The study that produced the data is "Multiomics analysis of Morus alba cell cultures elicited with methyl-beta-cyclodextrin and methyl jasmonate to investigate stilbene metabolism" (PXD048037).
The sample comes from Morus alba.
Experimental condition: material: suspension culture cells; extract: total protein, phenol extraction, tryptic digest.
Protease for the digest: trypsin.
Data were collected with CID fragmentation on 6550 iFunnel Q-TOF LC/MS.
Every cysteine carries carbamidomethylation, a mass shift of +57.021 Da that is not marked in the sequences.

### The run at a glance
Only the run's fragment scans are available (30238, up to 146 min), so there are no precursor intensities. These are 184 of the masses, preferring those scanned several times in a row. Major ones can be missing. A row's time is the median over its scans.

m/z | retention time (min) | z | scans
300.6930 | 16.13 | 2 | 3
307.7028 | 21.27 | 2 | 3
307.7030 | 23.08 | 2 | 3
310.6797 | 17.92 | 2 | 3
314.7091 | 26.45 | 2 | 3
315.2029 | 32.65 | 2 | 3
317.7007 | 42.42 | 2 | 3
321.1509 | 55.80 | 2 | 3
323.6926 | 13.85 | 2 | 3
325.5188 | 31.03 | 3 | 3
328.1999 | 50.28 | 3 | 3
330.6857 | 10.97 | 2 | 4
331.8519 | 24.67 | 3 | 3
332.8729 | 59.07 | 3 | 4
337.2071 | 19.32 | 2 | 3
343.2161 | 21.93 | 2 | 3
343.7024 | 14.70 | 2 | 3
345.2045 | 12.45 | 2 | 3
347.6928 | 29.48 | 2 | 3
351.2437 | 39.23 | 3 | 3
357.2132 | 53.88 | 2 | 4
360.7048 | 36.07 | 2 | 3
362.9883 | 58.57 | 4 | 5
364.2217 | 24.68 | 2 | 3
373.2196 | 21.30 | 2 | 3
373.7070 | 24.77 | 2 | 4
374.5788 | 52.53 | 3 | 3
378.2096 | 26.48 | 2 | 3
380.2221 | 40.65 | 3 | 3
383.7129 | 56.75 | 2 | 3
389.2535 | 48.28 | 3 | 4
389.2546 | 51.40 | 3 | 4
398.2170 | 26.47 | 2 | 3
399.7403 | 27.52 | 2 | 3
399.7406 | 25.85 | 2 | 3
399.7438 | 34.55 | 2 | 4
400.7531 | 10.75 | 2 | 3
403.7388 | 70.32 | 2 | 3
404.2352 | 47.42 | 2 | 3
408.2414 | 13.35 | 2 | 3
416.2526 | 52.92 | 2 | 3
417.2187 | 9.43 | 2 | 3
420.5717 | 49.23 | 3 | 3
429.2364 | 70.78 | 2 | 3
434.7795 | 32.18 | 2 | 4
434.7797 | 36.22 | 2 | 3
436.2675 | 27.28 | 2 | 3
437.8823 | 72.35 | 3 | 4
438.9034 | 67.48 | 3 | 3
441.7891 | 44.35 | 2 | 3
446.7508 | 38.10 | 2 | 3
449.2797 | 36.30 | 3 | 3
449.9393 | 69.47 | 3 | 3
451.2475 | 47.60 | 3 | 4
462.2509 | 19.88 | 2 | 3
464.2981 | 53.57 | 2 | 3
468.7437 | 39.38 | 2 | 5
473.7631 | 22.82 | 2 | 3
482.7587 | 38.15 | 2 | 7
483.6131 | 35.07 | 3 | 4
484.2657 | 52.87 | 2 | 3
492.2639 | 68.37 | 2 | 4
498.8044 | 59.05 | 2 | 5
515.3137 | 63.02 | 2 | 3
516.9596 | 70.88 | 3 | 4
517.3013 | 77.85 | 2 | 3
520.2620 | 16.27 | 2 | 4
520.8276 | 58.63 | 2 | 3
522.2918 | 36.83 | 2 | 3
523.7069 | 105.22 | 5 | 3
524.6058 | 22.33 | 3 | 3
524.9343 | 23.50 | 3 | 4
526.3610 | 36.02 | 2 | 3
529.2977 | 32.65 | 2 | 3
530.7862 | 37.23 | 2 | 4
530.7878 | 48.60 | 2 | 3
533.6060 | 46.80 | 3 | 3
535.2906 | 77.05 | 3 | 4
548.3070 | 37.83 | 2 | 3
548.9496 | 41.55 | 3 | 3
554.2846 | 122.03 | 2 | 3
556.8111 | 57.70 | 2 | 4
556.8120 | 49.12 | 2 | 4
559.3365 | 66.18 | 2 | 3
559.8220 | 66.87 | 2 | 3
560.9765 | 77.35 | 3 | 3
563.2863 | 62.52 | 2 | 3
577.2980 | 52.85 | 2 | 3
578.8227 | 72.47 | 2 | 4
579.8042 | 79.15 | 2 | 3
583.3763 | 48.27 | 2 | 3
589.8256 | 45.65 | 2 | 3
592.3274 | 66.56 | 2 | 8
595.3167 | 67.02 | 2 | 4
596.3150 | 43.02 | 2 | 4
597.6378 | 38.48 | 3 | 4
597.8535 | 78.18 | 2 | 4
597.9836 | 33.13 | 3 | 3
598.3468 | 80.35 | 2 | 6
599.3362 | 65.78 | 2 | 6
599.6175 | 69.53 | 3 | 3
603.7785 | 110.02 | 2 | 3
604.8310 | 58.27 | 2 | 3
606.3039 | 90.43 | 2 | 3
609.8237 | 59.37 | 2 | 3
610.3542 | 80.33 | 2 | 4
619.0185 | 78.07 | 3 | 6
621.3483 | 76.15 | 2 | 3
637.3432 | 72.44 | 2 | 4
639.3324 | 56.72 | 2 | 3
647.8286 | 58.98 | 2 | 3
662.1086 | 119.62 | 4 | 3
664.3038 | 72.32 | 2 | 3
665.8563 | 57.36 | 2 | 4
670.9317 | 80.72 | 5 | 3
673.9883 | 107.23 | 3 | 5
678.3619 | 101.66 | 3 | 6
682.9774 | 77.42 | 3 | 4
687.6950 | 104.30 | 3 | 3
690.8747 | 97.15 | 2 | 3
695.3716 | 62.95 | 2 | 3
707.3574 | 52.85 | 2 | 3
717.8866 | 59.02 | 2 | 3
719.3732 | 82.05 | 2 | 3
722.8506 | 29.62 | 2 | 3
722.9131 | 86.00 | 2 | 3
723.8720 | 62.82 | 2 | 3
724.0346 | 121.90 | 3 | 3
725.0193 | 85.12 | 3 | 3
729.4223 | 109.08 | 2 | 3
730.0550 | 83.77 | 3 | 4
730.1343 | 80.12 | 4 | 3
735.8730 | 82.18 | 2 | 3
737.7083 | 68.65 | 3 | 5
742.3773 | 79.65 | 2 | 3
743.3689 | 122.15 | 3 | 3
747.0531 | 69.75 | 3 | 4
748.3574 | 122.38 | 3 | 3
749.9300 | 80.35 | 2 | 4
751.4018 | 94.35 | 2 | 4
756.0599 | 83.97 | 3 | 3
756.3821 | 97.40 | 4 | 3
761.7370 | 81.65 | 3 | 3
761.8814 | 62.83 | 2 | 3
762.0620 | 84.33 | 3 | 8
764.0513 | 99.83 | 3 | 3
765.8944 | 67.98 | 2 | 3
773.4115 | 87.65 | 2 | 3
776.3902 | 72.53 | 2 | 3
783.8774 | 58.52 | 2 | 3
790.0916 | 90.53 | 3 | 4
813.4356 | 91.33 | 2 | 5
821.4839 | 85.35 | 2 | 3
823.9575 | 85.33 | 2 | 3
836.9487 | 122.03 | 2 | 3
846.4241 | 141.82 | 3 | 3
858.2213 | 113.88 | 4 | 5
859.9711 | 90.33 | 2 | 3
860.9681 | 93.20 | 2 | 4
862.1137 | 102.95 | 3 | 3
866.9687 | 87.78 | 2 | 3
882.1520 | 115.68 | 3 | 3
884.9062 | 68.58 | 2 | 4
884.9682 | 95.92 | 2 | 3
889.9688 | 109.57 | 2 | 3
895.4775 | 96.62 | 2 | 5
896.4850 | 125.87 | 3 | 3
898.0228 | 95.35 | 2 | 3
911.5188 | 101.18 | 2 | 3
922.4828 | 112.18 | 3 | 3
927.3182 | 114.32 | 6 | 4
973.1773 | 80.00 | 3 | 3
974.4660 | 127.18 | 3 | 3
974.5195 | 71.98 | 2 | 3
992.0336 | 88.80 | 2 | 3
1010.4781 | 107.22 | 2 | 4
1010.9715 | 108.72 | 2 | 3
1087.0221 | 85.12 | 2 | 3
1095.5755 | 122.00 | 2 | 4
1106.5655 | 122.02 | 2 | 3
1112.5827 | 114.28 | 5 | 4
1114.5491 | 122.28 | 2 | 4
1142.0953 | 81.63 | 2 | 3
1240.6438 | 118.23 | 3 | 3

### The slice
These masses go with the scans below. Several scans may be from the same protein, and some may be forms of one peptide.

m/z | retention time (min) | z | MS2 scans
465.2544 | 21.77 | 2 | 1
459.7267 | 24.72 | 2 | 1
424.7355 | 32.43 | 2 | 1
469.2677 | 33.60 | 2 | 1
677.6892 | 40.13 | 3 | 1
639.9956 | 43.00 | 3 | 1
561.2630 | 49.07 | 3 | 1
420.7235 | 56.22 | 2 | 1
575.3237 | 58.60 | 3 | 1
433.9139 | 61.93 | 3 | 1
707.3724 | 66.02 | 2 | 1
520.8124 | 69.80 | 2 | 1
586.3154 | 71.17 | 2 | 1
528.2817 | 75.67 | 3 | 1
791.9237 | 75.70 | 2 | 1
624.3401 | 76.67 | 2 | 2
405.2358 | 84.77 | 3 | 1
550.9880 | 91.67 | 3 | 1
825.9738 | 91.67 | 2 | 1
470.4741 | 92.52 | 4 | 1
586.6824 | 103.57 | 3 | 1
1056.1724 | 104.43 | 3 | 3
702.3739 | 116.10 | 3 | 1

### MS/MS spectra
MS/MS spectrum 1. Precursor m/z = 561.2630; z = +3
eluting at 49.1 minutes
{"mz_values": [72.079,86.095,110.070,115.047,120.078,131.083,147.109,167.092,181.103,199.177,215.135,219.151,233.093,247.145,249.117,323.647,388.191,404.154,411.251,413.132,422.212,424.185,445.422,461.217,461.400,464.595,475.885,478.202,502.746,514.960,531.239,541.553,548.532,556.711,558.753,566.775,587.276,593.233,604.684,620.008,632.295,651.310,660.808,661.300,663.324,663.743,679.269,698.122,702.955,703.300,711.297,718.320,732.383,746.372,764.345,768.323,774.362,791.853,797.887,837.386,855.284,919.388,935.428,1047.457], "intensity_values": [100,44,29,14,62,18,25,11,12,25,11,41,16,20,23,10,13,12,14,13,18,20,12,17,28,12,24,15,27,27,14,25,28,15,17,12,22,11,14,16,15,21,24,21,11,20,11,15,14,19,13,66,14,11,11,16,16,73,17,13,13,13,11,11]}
Top hit: VFDFHTGNEITCNK (secure)
Source protein: Serine-threonine kinase receptor-associated protein (L484_025636, W9RGZ8, Morus notabilis)
Fragment ions:
imm. V: 72.079
imm. L/I: 86.095
imm. H: 110.070
imm. F: 120.078
y2++: 131.083
a2: 219.151
b2: 247.145
b5++: 323.647
y3-NH3: 404.154
y10++: 587.276
y11++: 660.808
b12++: 711.297
y12++: 718.320
b13++: 768.323
y13++: 791.853
y8: 935.428
b9: 1047.457

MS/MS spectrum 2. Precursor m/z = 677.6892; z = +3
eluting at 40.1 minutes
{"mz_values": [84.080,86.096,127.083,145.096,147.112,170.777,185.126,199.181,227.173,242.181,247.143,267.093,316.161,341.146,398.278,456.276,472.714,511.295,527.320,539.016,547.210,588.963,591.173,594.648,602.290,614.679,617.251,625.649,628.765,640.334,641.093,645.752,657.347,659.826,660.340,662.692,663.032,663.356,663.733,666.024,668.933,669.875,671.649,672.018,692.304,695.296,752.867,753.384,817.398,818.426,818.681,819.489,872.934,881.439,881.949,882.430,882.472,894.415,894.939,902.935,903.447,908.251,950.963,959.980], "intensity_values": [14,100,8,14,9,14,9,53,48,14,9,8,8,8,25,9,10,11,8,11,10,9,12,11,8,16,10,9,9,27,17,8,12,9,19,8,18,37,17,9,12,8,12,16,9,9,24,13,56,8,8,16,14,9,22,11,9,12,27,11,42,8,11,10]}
Top hit: ILK(carb)EGEGYERPNEGAVVK (outside chance)
Source protein: peptidylprolyl isomerase (L484_015821, W9RDP0, Morus notabilis), if the peptide is right
Fragment ions:
imm. K-NH3: 84.080
imm. L/I: 86.096
y1: 147.112
a2: 199.181
b2: 227.173
internal-PNE: 341.146
b3: 398.278
y5-NH3: 456.276
b4: 527.320
y16+++: 602.290
y12++: 659.826
precursor-NH3+++: 672.018
y14++: 752.867
b7-NH3: 753.384
y15++: 817.398
y16-NH3++: 894.415
y16++: 902.935
y17-NH3++: 950.963

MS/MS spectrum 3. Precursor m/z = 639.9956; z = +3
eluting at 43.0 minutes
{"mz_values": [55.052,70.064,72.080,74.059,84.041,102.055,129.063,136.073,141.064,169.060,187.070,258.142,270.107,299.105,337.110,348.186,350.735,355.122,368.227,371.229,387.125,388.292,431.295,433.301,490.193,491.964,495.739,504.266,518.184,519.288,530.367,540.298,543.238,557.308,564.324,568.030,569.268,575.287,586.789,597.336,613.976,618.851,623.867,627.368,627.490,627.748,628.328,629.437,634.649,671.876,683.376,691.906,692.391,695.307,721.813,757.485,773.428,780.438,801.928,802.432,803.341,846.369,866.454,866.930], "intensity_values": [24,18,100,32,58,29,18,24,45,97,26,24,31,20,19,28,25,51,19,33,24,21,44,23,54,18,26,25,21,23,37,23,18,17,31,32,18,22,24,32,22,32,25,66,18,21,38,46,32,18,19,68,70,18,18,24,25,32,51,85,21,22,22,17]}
Top hit: EGEGYERPNEGAVVKLK(carb) (uncertain); EGEGYERPNEGAVVK(carb)LK (uncertain)
The fragments leave the site open.
Source protein: peptidylprolyl isomerase (L484_015821, W9RDP0, Morus notabilis)
Fragment ions for the leading candidate:
imm. P: 70.064
imm. V: 72.080
a1: 102.055
imm. Y: 136.073
b2-H2O: 169.060
b2: 187.070
y6++: 350.735
b4-H2O: 355.122
y3: 431.295
b5-H2O: 518.184
y4: 530.367
y11-NH3++: 618.851
y11++: 627.368
y5: 629.437
y12-NH3++: 683.376
y7: 757.485
y13++: 773.428
y14++: 801.928
y14++ iso1: 802.432
b7-H2O: 803.341
y15++: 866.454

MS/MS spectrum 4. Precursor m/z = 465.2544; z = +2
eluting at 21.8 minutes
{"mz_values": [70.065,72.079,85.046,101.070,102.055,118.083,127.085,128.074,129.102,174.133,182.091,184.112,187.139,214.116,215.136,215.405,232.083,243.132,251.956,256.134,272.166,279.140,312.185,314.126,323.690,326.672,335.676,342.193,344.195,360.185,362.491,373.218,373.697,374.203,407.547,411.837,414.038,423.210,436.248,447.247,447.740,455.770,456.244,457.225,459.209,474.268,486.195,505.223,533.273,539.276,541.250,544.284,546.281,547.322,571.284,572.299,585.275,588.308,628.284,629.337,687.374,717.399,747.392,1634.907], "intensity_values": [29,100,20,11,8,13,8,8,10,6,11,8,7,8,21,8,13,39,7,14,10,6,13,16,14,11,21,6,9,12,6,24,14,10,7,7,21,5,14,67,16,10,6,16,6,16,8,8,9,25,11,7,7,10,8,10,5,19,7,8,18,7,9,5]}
Top hit: EIVNTPTR (probable)
Source protein: Phospholipase-like protein (L484_008367, W9SLU2, Morus notabilis)
Fragment ions:
imm. P: 70.065
imm. V: 72.079
a1: 102.055
a2: 215.136
b2: 243.132
y6-NH3++: 335.676
y6++: 344.195
y3: 373.218
b4: 456.244
y4: 474.268
b5-H2O: 539.276
y5-NH3: 571.284
y5: 588.308
y6: 687.374

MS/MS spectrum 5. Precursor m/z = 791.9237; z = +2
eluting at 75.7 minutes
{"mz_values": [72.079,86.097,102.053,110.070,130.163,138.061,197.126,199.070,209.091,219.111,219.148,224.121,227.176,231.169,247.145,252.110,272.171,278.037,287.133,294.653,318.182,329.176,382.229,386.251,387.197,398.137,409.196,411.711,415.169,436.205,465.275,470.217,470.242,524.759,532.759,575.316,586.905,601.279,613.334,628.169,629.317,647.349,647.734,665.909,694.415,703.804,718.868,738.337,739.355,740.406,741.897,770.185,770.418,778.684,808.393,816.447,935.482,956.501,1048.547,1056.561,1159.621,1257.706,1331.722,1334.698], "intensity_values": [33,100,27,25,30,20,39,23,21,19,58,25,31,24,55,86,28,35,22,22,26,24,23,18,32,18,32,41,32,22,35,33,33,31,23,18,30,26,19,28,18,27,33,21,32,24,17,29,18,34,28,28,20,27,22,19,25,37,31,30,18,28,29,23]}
Top hit: HNYLVLDVEDIPR (probable)
Source protein: Acetolactate synthase (L484_001099, W9R5V6, Morus notabilis)
Fragment ions:
imm. V: 72.079
imm. L/I: 86.097
imm. H: 110.070
b2: 252.110
y2: 272.171
b3: 415.169
y8-NH3++: 470.242
y5: 629.317
b6: 740.406
y8: 956.501
y11: 1331.722

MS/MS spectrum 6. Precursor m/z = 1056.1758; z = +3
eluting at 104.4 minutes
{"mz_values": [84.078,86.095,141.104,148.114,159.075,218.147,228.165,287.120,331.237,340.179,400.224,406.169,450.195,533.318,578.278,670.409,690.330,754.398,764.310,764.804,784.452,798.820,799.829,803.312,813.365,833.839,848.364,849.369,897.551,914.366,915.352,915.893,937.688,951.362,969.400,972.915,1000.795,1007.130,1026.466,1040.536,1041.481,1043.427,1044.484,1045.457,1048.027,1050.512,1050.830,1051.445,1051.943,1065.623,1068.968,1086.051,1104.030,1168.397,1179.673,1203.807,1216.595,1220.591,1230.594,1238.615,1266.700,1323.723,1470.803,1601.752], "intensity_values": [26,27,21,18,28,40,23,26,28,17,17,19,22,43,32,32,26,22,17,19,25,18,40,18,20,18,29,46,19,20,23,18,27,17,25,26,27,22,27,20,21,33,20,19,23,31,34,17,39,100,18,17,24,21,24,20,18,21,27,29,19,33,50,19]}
Top hit: none found

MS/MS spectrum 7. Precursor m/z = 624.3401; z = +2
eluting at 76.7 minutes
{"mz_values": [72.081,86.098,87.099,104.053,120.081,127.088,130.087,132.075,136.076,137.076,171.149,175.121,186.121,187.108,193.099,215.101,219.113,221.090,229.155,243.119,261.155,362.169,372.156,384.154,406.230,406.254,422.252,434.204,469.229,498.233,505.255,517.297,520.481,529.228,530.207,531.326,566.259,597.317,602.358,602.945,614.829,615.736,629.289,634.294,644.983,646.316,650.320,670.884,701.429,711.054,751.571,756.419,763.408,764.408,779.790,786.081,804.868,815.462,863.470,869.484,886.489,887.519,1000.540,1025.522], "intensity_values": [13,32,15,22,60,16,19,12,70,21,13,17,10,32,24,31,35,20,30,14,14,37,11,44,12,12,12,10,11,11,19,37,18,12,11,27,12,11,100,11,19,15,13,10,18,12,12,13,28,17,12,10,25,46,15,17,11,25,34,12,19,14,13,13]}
Top hit: DVFANVASGVLR (secure)
Source protein: Probable quinone oxidoreductase (L484_001759, W9RQX7, Morus notabilis)
Fragment ions:
imm. V: 72.081
imm. L/I: 86.098
imm. F: 120.081
y1: 175.121
a2: 187.108
b2: 215.101
b3: 362.169
y10++: 517.297
y5: 531.326
y6: 602.358
b6-NH3: 629.289
b6: 646.316
y7: 701.429
y8: 815.462
y9-NH3: 869.484

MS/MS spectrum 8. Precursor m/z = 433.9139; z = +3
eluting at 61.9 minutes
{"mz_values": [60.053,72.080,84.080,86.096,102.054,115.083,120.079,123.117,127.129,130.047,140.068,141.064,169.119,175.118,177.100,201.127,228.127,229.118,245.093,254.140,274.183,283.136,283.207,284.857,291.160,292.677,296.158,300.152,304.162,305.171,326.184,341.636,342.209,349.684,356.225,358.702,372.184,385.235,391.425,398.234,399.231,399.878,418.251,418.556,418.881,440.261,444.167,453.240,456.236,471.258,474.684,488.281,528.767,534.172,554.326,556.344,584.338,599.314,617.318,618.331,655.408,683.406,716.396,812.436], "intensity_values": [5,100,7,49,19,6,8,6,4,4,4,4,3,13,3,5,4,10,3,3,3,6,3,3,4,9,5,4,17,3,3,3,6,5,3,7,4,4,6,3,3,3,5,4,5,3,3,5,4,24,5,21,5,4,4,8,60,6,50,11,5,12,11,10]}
Top hit: KGADVLVEALER (secure)
Source protein: Acetolactate synthase (L484_001099, W9R5V6, Morus notabilis)
Fragment ions:
imm. V: 72.080
imm. K-NH3: 84.080
imm. L/I: 86.096
imm. E: 102.054
b3-H2O++: 120.079
y1: 175.118
internal-VE: 229.118
b6++: 292.677
internal-VEA: 300.152
y2: 304.162
b7++: 342.209
y6++: 358.702
b4: 372.184
y3-H2O: 399.231
b5-H2O: 453.240
b5: 471.258
y4: 488.281
a6: 556.344
b6: 584.338
y5-H2O: 599.314
y5: 617.318
a7: 655.408
b7: 683.406
y6: 716.396
b8: 812.436

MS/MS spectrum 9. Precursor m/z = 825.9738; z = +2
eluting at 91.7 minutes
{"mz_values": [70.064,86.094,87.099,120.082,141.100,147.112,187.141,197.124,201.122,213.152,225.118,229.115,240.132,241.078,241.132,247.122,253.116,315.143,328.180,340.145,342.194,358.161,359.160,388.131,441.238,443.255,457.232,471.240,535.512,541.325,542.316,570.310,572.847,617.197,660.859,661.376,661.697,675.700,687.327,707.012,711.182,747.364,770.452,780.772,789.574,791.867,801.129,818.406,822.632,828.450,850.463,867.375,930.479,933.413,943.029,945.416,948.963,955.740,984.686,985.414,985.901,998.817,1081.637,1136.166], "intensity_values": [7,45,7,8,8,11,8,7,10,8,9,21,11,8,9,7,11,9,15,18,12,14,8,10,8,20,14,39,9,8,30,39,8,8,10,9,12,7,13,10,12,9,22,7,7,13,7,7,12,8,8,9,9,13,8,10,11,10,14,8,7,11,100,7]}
Top hit: ELDLVPTIPQVSIAR (probable)
Source protein: Ferritin (L484_006935, W9QDL9, Morus notabilis)
Fragment ions:
imm. P: 70.064
imm. L/I: 86.094
imm. L/I iso1: 87.099
b3-H2O: 340.145
b3: 358.161
b4: 471.240
y10++: 541.325
a5: 542.316
b5: 570.310
y7: 770.452
y10: 1081.637

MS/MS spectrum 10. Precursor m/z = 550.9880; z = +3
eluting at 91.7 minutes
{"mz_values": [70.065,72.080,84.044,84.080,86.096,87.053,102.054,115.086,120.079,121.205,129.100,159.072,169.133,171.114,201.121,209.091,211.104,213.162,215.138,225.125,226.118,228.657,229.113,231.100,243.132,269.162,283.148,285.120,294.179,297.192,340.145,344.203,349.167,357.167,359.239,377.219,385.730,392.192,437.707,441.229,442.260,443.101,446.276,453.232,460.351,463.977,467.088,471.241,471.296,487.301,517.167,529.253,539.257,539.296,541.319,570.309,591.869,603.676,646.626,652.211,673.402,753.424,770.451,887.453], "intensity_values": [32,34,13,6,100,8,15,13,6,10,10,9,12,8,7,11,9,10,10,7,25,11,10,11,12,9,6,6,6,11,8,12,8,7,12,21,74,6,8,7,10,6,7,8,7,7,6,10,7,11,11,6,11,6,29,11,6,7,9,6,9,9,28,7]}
Same neutral mass as scan 9, in a different charge state and at about the same time. Recurring here: scan 9's b4, b5, y7 and y10++.
Top hit: ELDLVPTIPQVSIAR (secure)
Source protein: Ferritin (L484_006935, W9QDL9, Morus notabilis)
Fragment ions:
imm. P: 70.065
imm. V: 72.080
imm. E-H2O: 84.044
imm. L/I: 86.096
a1: 102.054
internal-SI: 201.121
a2: 215.138
b2-H2O: 225.125
internal-PQ: 226.118
b2: 243.132
b3-H2O: 340.145
y3: 359.239
y7-NH3++: 377.219
y7++: 385.730
y4: 446.276
b4-H2O: 453.232
b4: 471.241
y10++: 541.319
b5: 570.309
y6: 673.402
y7-NH3: 753.424
y7: 770.451

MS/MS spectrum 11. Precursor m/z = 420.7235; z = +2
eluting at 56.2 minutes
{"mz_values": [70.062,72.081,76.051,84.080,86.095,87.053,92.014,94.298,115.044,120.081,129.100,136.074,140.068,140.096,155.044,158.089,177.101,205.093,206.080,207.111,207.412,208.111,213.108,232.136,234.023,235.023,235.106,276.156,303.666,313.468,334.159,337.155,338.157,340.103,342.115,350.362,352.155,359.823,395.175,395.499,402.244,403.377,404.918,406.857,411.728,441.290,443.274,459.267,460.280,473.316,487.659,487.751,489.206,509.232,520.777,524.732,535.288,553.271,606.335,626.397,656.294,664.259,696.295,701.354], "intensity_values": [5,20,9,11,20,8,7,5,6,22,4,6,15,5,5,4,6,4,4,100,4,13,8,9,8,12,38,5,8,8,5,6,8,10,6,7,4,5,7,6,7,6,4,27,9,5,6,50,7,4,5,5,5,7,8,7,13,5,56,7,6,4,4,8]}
Top hit: SFFGGLGR (probable)
Source protein: Mal d 1-associated protein (L484_016892, W9SK10, Morus notabilis)
Fragment ions:
imm. L/I: 86.095
imm. F: 120.081
y1-NH3: 158.089
a2: 207.111
y2: 232.136
b2: 235.106
y6++: 303.666
y4: 402.244
y5: 459.267
y6: 606.335

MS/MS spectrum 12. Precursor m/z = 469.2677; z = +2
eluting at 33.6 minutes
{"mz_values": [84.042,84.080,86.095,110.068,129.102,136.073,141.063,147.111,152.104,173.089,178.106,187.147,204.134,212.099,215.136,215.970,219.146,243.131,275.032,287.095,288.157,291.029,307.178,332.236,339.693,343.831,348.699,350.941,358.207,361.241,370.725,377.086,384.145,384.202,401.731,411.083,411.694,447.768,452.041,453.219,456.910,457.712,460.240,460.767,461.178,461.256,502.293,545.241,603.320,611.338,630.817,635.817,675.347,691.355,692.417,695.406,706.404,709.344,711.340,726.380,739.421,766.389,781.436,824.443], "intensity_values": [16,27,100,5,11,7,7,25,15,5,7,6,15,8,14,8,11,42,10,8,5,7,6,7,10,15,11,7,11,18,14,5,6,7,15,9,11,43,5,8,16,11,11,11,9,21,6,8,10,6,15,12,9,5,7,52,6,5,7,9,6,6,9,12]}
Top hit: LEYK(carb)TLK (probable)
Source protein: peptidylprolyl isomerase (L484_015821, W9RDP0, Morus notabilis)
Fragment ions:
imm. E-H2O: 84.042
imm. K-NH3: 84.080
imm. L/I: 86.095
y1-H2O: 129.102
imm. Y: 136.073
y1: 147.111
a2: 215.136
b2: 243.131
y5-NH3++: 339.693
y3: 361.241
y5: 695.406
y6: 824.443

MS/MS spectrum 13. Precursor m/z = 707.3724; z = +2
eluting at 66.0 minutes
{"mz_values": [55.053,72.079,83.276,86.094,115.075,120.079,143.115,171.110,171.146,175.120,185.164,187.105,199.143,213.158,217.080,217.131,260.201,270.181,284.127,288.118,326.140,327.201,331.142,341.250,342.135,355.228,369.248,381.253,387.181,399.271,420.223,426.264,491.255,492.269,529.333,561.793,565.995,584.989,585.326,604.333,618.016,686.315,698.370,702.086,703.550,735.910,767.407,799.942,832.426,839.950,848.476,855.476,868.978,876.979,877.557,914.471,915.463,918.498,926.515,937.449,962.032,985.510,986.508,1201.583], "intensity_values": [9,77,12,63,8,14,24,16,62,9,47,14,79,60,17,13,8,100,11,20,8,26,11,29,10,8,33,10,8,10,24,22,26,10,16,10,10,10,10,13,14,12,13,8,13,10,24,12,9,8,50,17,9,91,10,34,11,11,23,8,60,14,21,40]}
Top hit: IVSEAFYLATSGR (secure)
Source protein: Acetolactate synthase (L484_001099, W9R5V6, Morus notabilis)
Fragment ions:
imm. V: 72.079
imm. L/I: 86.094
imm. F: 120.079
y1: 175.120
a2: 185.164
b2: 213.158
internal-SEA: 288.118
y4: 420.223
y5: 491.255
y6: 604.333
precursor-H2O++: 698.370
y7: 767.407
y8: 914.471
y9: 985.510
y11: 1201.583

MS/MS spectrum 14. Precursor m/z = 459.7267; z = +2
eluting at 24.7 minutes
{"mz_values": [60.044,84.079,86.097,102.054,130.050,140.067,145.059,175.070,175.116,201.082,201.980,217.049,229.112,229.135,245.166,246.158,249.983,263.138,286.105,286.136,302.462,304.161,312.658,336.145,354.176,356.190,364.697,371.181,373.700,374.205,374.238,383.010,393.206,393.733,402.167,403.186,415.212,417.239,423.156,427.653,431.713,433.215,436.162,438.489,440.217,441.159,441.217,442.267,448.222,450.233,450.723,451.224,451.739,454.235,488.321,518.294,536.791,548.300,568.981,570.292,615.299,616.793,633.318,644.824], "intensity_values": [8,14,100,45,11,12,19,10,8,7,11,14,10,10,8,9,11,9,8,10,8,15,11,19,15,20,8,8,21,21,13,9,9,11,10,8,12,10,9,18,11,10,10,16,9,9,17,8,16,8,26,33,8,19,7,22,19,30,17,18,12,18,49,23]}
Top hit: GDIDTIER (probable)
Source protein: Mal d 1-associated protein (L484_016892, W9SK10, Morus notabilis)
Fragment ions:
imm. L/I: 86.097
imm. E: 102.054
a2: 145.059
y1: 175.116
b3: 286.136
y2: 304.161
y6-H2O++: 364.697
y6++: 373.700
y3: 417.239
precursor-H2O++: 450.723
precursor-NH3++: 451.224
y4: 518.294
b6: 615.299
y5: 633.318

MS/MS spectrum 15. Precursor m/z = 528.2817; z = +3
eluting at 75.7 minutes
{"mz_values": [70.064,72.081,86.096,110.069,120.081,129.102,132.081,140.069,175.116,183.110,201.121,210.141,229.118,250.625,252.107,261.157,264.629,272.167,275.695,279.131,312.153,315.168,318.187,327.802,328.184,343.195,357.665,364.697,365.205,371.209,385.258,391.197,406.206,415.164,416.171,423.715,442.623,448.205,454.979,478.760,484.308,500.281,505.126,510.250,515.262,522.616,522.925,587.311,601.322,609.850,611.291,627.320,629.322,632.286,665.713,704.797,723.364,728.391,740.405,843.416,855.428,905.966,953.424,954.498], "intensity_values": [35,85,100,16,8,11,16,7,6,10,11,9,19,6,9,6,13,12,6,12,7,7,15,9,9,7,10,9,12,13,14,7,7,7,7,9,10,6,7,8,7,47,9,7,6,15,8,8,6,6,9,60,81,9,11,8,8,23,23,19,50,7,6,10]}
The same neutral mass as scan 5, at another charge and at about the same time. The peaks in common include that scan's b2, b3, b6, y2 and y5.
Top hit: HNYLVLDVEDIPR (secure)
Source protein: Acetolactate synthase (L484_001099, W9R5V6, Morus notabilis)
Fragment ions:
imm. P: 70.064
imm. V: 72.081
imm. L/I: 86.096
imm. H: 110.069
y1: 175.116
internal-LD-CO: 201.121
internal-LD: 229.118
b2: 252.107
b4++: 264.629
y2: 272.167
y5++: 315.168
internal-VLD: 328.184
y6++: 364.697
y3: 385.258
internal-NYL: 391.197
b3: 415.164
y8++: 478.760
y4: 500.281
b4-H2O: 510.250
b5: 627.320
y5: 629.322
y6: 728.391
b6: 740.405
y7: 843.416
b7: 855.428
b8: 954.498

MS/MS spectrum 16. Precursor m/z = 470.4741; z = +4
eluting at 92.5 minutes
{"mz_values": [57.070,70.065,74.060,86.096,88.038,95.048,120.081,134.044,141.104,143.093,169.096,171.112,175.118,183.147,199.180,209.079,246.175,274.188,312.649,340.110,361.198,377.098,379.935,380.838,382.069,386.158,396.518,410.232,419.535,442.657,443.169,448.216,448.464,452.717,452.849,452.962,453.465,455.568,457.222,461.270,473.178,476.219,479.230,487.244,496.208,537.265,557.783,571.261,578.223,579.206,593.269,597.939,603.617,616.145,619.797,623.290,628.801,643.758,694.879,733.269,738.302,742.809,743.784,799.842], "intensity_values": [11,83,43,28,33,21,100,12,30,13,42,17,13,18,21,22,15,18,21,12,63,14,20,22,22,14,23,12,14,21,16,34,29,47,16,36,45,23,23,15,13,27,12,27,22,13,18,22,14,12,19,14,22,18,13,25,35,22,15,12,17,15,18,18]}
Top hit: APILPTNDLPADFDWR + a calcium ion in place of two protons (+37.947 Da) (site open) (uncertain)
Source protein: Cysteine proteinase 15A (L484_019413, W9S1N3, Morus notabilis), if the peptide is right
Fragment ions:
imm. P: 70.065
imm. T: 74.060
imm. L/I: 86.096
imm. D: 88.038
imm. F: 120.081
a2: 141.104
b2: 169.096
y1: 175.118
y2: 361.198
y3: 476.219
y9-NH3++: 578.223
internal-PTND(ca)L: 579.206
y4: 623.290
y10++: 643.758
y5: 738.302
y12++: 742.809

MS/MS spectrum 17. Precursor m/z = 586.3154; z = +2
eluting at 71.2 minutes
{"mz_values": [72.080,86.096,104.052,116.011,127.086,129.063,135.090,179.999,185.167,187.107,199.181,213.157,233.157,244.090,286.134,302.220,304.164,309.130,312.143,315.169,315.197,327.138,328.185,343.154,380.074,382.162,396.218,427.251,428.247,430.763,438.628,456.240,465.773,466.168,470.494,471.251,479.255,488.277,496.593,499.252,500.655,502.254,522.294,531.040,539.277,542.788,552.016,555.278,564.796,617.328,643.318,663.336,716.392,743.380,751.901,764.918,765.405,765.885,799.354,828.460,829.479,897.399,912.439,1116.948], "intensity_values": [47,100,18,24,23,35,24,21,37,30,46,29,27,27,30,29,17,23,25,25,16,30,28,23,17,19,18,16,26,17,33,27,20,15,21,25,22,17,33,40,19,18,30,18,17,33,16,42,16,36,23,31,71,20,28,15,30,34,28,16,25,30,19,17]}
Against scan 8, this peptide measures about 128.10 Da lighter. The peaks in common include that scan's y2, y4, y5 and y6. Moved by the same mass: scan 8's b6 to 456.240 (b5 here).
Top hit: GADVLVEALER (probable)
Source protein: Acetolactate synthase (L484_001099, W9R5V6, Morus notabilis)
Fragment ions:
imm. V: 72.080
imm. L/I: 86.096
b2: 129.063
b3: 244.090
y2: 304.164
internal-DVL: 328.185
internal-DVLV: 427.251
a5: 428.247
b5: 456.240
y4-NH3: 471.251
y4: 488.277
y9++: 522.294
y5: 617.328
y6: 716.392
y7: 829.479

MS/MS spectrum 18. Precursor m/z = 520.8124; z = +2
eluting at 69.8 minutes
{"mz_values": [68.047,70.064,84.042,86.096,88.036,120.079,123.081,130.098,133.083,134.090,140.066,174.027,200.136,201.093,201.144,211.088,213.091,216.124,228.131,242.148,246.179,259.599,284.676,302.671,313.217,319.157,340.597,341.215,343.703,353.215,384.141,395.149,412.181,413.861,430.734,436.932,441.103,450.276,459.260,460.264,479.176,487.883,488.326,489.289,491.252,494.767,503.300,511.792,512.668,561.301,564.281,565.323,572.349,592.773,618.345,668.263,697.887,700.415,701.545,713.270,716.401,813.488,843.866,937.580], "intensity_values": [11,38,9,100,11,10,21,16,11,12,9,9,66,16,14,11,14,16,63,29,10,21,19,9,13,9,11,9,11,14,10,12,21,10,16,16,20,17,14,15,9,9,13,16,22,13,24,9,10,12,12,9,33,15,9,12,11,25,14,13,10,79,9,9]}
Top hit: NLLQLNLGR (secure)
Source protein: Putative LRR receptor-like serine/threonine-protein kinase (L484_023079, W9RUF7, Morus notabilis)
Fragment ions:
imm. Q-NH3: 84.042
imm. L/I: 86.096
a2: 200.136
b2: 228.131
a3: 313.217
b3: 341.215
y4: 459.260
b5-NH3: 565.323
y5: 572.349
y6: 700.415
y7: 813.488

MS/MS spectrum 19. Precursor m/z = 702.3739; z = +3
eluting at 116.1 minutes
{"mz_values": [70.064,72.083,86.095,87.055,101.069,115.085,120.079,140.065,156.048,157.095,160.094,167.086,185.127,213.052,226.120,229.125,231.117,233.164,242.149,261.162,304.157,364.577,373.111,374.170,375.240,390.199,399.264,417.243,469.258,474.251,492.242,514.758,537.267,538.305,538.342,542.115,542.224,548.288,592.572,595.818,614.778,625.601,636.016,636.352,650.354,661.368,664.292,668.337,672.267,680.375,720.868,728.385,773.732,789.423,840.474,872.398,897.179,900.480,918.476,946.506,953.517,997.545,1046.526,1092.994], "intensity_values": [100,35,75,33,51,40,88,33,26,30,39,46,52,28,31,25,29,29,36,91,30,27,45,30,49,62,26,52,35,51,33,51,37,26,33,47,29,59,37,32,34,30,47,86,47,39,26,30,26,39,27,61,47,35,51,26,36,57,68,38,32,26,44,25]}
Top hit: LFEFLPQAIQEQLMLER (secure)
Source protein: Pyrophosphate--fructose 6-phosphate 1-phosphotransferase subunit beta (PFP-BETA, W9RHD5, Morus notabilis)
Fragment ions:
imm. P: 70.064
imm. L/I: 86.095
imm. Q: 101.069
imm. F: 120.079
a2: 233.164
b2: 261.162
y2: 304.157
b3: 390.199
y3: 417.243
y8-H2O++: 514.758
b4: 537.267
y4: 548.288
b5: 650.354
y5: 661.368
y12++: 728.385
y6: 789.423
y7: 918.476
b8: 946.506
y8: 1046.526

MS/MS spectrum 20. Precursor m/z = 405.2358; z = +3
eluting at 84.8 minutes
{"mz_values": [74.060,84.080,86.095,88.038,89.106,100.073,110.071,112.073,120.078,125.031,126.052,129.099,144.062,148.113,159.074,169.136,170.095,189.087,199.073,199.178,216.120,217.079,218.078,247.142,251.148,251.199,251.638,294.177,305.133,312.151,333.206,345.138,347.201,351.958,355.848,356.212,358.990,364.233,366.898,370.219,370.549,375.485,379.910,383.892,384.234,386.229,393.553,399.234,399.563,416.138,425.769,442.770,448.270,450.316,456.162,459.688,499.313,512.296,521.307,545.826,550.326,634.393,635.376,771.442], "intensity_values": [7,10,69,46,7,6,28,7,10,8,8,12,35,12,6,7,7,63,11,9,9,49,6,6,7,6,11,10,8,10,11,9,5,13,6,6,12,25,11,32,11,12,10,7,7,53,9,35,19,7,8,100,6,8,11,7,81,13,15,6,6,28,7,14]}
Top hit: DTLLHLGGLFK (secure)
Source protein: phosphoenolpyruvate carboxykinase (ATP) (L484_025529, W9RZL3, Morus notabilis)
Fragment ions:
y1++: 74.060
imm. K-NH3: 84.080
imm. L/I: 86.095
a1: 88.038
imm. H: 110.071
a2: 189.087
b2-H2O: 199.073
b2: 217.079
internal-LH: 251.148
y2: 294.177
b3-H2O: 312.151
b6++: 347.201
internal-LLH: 364.233
y7++: 386.229
precursor-H2O+++: 399.234
precursor-NH3+++: 399.563
y8++: 442.770
y9++: 499.313
y5: 521.307
y6: 634.393
y7: 771.442

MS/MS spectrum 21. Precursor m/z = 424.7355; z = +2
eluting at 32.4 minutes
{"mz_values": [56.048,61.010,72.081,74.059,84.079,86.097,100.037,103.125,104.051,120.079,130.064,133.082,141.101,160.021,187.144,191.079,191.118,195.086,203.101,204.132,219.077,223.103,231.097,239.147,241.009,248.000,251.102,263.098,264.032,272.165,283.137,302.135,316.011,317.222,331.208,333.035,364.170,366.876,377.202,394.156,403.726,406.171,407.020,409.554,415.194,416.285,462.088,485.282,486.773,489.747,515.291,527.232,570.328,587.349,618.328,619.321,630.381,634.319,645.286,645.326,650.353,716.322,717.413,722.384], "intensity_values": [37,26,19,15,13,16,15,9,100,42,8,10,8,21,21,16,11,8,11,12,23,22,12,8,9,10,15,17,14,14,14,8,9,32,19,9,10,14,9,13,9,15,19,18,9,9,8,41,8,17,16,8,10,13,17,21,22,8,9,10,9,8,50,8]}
Top hit: MSDVVLGK (probable)
Source protein: Sorting nexin 1 (L484_019164, W9R2C6, Morus notabilis)
Fragment ions:
imm. V: 72.081
imm. K-NH3: 84.079
imm. L/I: 86.097
imm. M: 104.051
y2: 204.132
b2: 219.077
internal-SDV: 302.135
y3: 317.222
y4: 416.285
y6: 630.381
b6: 645.326
y7: 717.413

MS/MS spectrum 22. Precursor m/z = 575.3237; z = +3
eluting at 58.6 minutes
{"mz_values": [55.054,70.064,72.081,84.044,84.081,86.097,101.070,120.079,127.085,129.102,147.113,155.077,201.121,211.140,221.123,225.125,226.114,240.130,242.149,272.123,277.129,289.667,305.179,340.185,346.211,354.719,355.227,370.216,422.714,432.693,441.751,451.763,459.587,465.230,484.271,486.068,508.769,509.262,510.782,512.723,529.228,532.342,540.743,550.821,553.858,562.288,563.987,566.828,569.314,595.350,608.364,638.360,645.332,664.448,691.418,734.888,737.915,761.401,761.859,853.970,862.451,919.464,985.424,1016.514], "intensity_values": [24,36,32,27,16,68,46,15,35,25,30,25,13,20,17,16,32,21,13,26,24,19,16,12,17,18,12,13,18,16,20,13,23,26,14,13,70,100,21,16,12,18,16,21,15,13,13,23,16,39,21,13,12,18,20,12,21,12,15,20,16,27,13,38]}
Top hit: QKLPQLPGTSIEGVEK (probable)
Source protein: transketolase (L484_025582, W9RGS5, Morus notabilis)
Fragment ions:
imm. P: 70.064
imm. V: 72.081
imm. E-H2O: 84.044
imm. K-NH3: 84.081
imm. L/I: 86.097
a1: 101.070
b2-H2O++: 120.079
y1-H2O: 129.102
y1: 147.113
b2-NH3: 240.130
b5-NH3++: 289.667
b6-NH3++: 346.211
b6++: 354.719
y8-H2O++: 422.714
y10++: 508.769
precursor-H2O+++: 569.314
b5: 595.350
b12-NH3++: 638.360
b6-NH3: 691.418
y7: 761.401
y8: 862.451
y9: 919.464
y10: 1016.514

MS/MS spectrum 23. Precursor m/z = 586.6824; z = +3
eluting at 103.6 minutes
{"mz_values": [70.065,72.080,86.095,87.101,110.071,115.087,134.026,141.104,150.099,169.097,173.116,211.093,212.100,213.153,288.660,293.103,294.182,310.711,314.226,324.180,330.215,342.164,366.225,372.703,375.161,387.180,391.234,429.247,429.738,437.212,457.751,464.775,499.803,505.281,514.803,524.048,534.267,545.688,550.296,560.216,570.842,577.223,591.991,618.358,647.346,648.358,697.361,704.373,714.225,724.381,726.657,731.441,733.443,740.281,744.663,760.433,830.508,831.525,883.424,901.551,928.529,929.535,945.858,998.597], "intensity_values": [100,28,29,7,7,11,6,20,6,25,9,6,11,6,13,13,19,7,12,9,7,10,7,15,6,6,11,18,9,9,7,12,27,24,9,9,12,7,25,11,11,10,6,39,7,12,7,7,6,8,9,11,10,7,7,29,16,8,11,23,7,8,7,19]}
Top hit: IDHALPLPAVLINPFK (secure)
Source protein: Pyrophosphate--fructose 6-phosphate 1-phosphotransferase subunit beta (PFP-BETA, W9RHD5, Morus notabilis)
Fragment ions:
imm. P: 70.065
imm. V: 72.080
imm. L/I: 86.095
imm. H: 110.071
internal-PA: 169.097
y2: 294.182
b6++: 324.180
y6++: 366.225
y3: 391.234
b8++: 429.247
b4: 437.212
b9++: 464.775
y9++: 499.803
y4: 505.281
b5: 550.296
b11++: 570.842
y5: 618.358
b6: 647.346
y6: 731.441
b7: 760.433
y7: 830.508
y8: 901.551
b9: 928.529
y9: 998.597

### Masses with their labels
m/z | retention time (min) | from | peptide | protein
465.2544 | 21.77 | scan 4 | EIVNTPTR | Phospholipase-like protein (W9SLU2)
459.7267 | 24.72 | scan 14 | GDIDTIER | Mal d 1-associated protein (W9SK10)
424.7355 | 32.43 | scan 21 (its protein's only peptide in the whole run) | MSDVVLGK | Sorting nexin 1 (W9R2C6) (rests on one peptide)
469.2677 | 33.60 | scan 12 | LEYK(carb)TLK | peptidylprolyl isomerase (W9RDP0)
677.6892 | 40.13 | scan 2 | ILK(carb)EGEGYERPNEGAVVK (only a guess) | peptidylprolyl isomerase (W9RDP0), if the peptide is right
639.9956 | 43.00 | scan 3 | EGEGYERPNEGAVVKLK(carb) (site uncertain) | peptidylprolyl isomerase (W9RDP0)
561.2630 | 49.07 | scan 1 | VFDFHTGNEITCNK | Serine-threonine kinase receptor-associated protein (W9RGZ8)
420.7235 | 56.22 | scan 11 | SFFGGLGR | Mal d 1-associated protein (W9SK10)
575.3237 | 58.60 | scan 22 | QKLPQLPGTSIEGVEK | transketolase (W9RGS5)
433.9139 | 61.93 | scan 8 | KGADVLVEALER | Acetolactate synthase (W9R5V6)
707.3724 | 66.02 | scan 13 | IVSEAFYLATSGR | Acetolactate synthase (W9R5V6)
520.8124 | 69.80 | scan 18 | NLLQLNLGR | Putative LRR receptor-like serine/threonine-protein kinase (W9RUF7)
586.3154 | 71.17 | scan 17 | GADVLVEALER | Acetolactate synthase (W9R5V6)
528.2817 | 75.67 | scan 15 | HNYLVLDVEDIPR | Acetolactate synthase (W9R5V6)
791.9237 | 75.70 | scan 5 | HNYLVLDVEDIPR | Acetolactate synthase (W9R5V6)
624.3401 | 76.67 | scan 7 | DVFANVASGVLR | Probable quinone oxidoreductase (W9RQX7)
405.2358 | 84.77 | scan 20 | DTLLHLGGLFK | phosphoenolpyruvate carboxykinase (ATP) (W9RZL3)
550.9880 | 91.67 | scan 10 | ELDLVPTIPQVSIAR | Ferritin (W9QDL9)
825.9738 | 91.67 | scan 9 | ELDLVPTIPQVSIAR | Ferritin (W9QDL9)
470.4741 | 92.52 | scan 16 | APILPTNDLPADFDWR with a calcium ion in place of two protons (+37.947 Da); the site is not settled (only a guess) | Cysteine proteinase 15A (W9S1N3), if the peptide is right
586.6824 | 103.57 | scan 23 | IDHALPLPAVLINPFK | PFP-BETA
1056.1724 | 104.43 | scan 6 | unassigned | -
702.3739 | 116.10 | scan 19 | LFEFLPQAIQEQLMLER | PFP-BETA

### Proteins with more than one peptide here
- Scans 3 and 12: 2 peptides of peptidylprolyl isomerase (L484_015821, W9RDP0, Morus notabilis). These scans cover residues 280-296 and 502-508 of its 547 residues. Scan 2 may belong here too.
- Scans 5, 8, 13, 15 and 17: 4 peptides of Acetolactate synthase (L484_001099, W9R5V6, Morus notabilis). These scans cover residues 93-104 and 216-241 of its 666 residues.
- Scans 11 and 14: 2 peptides of Mal d 1-associated protein (L484_016892, W9SK10, Morus notabilis). These scans cover residues 132-147 of its 215 residues.
- Scans 19 and 23: 2 peptides of Pyrophosphate--fructose 6-phosphate 1-phosphotransferase subunit beta (PFP-BETA, W9RHD5, Morus notabilis). These scans cover residues 36-51 and 375-391 of its 565 residues.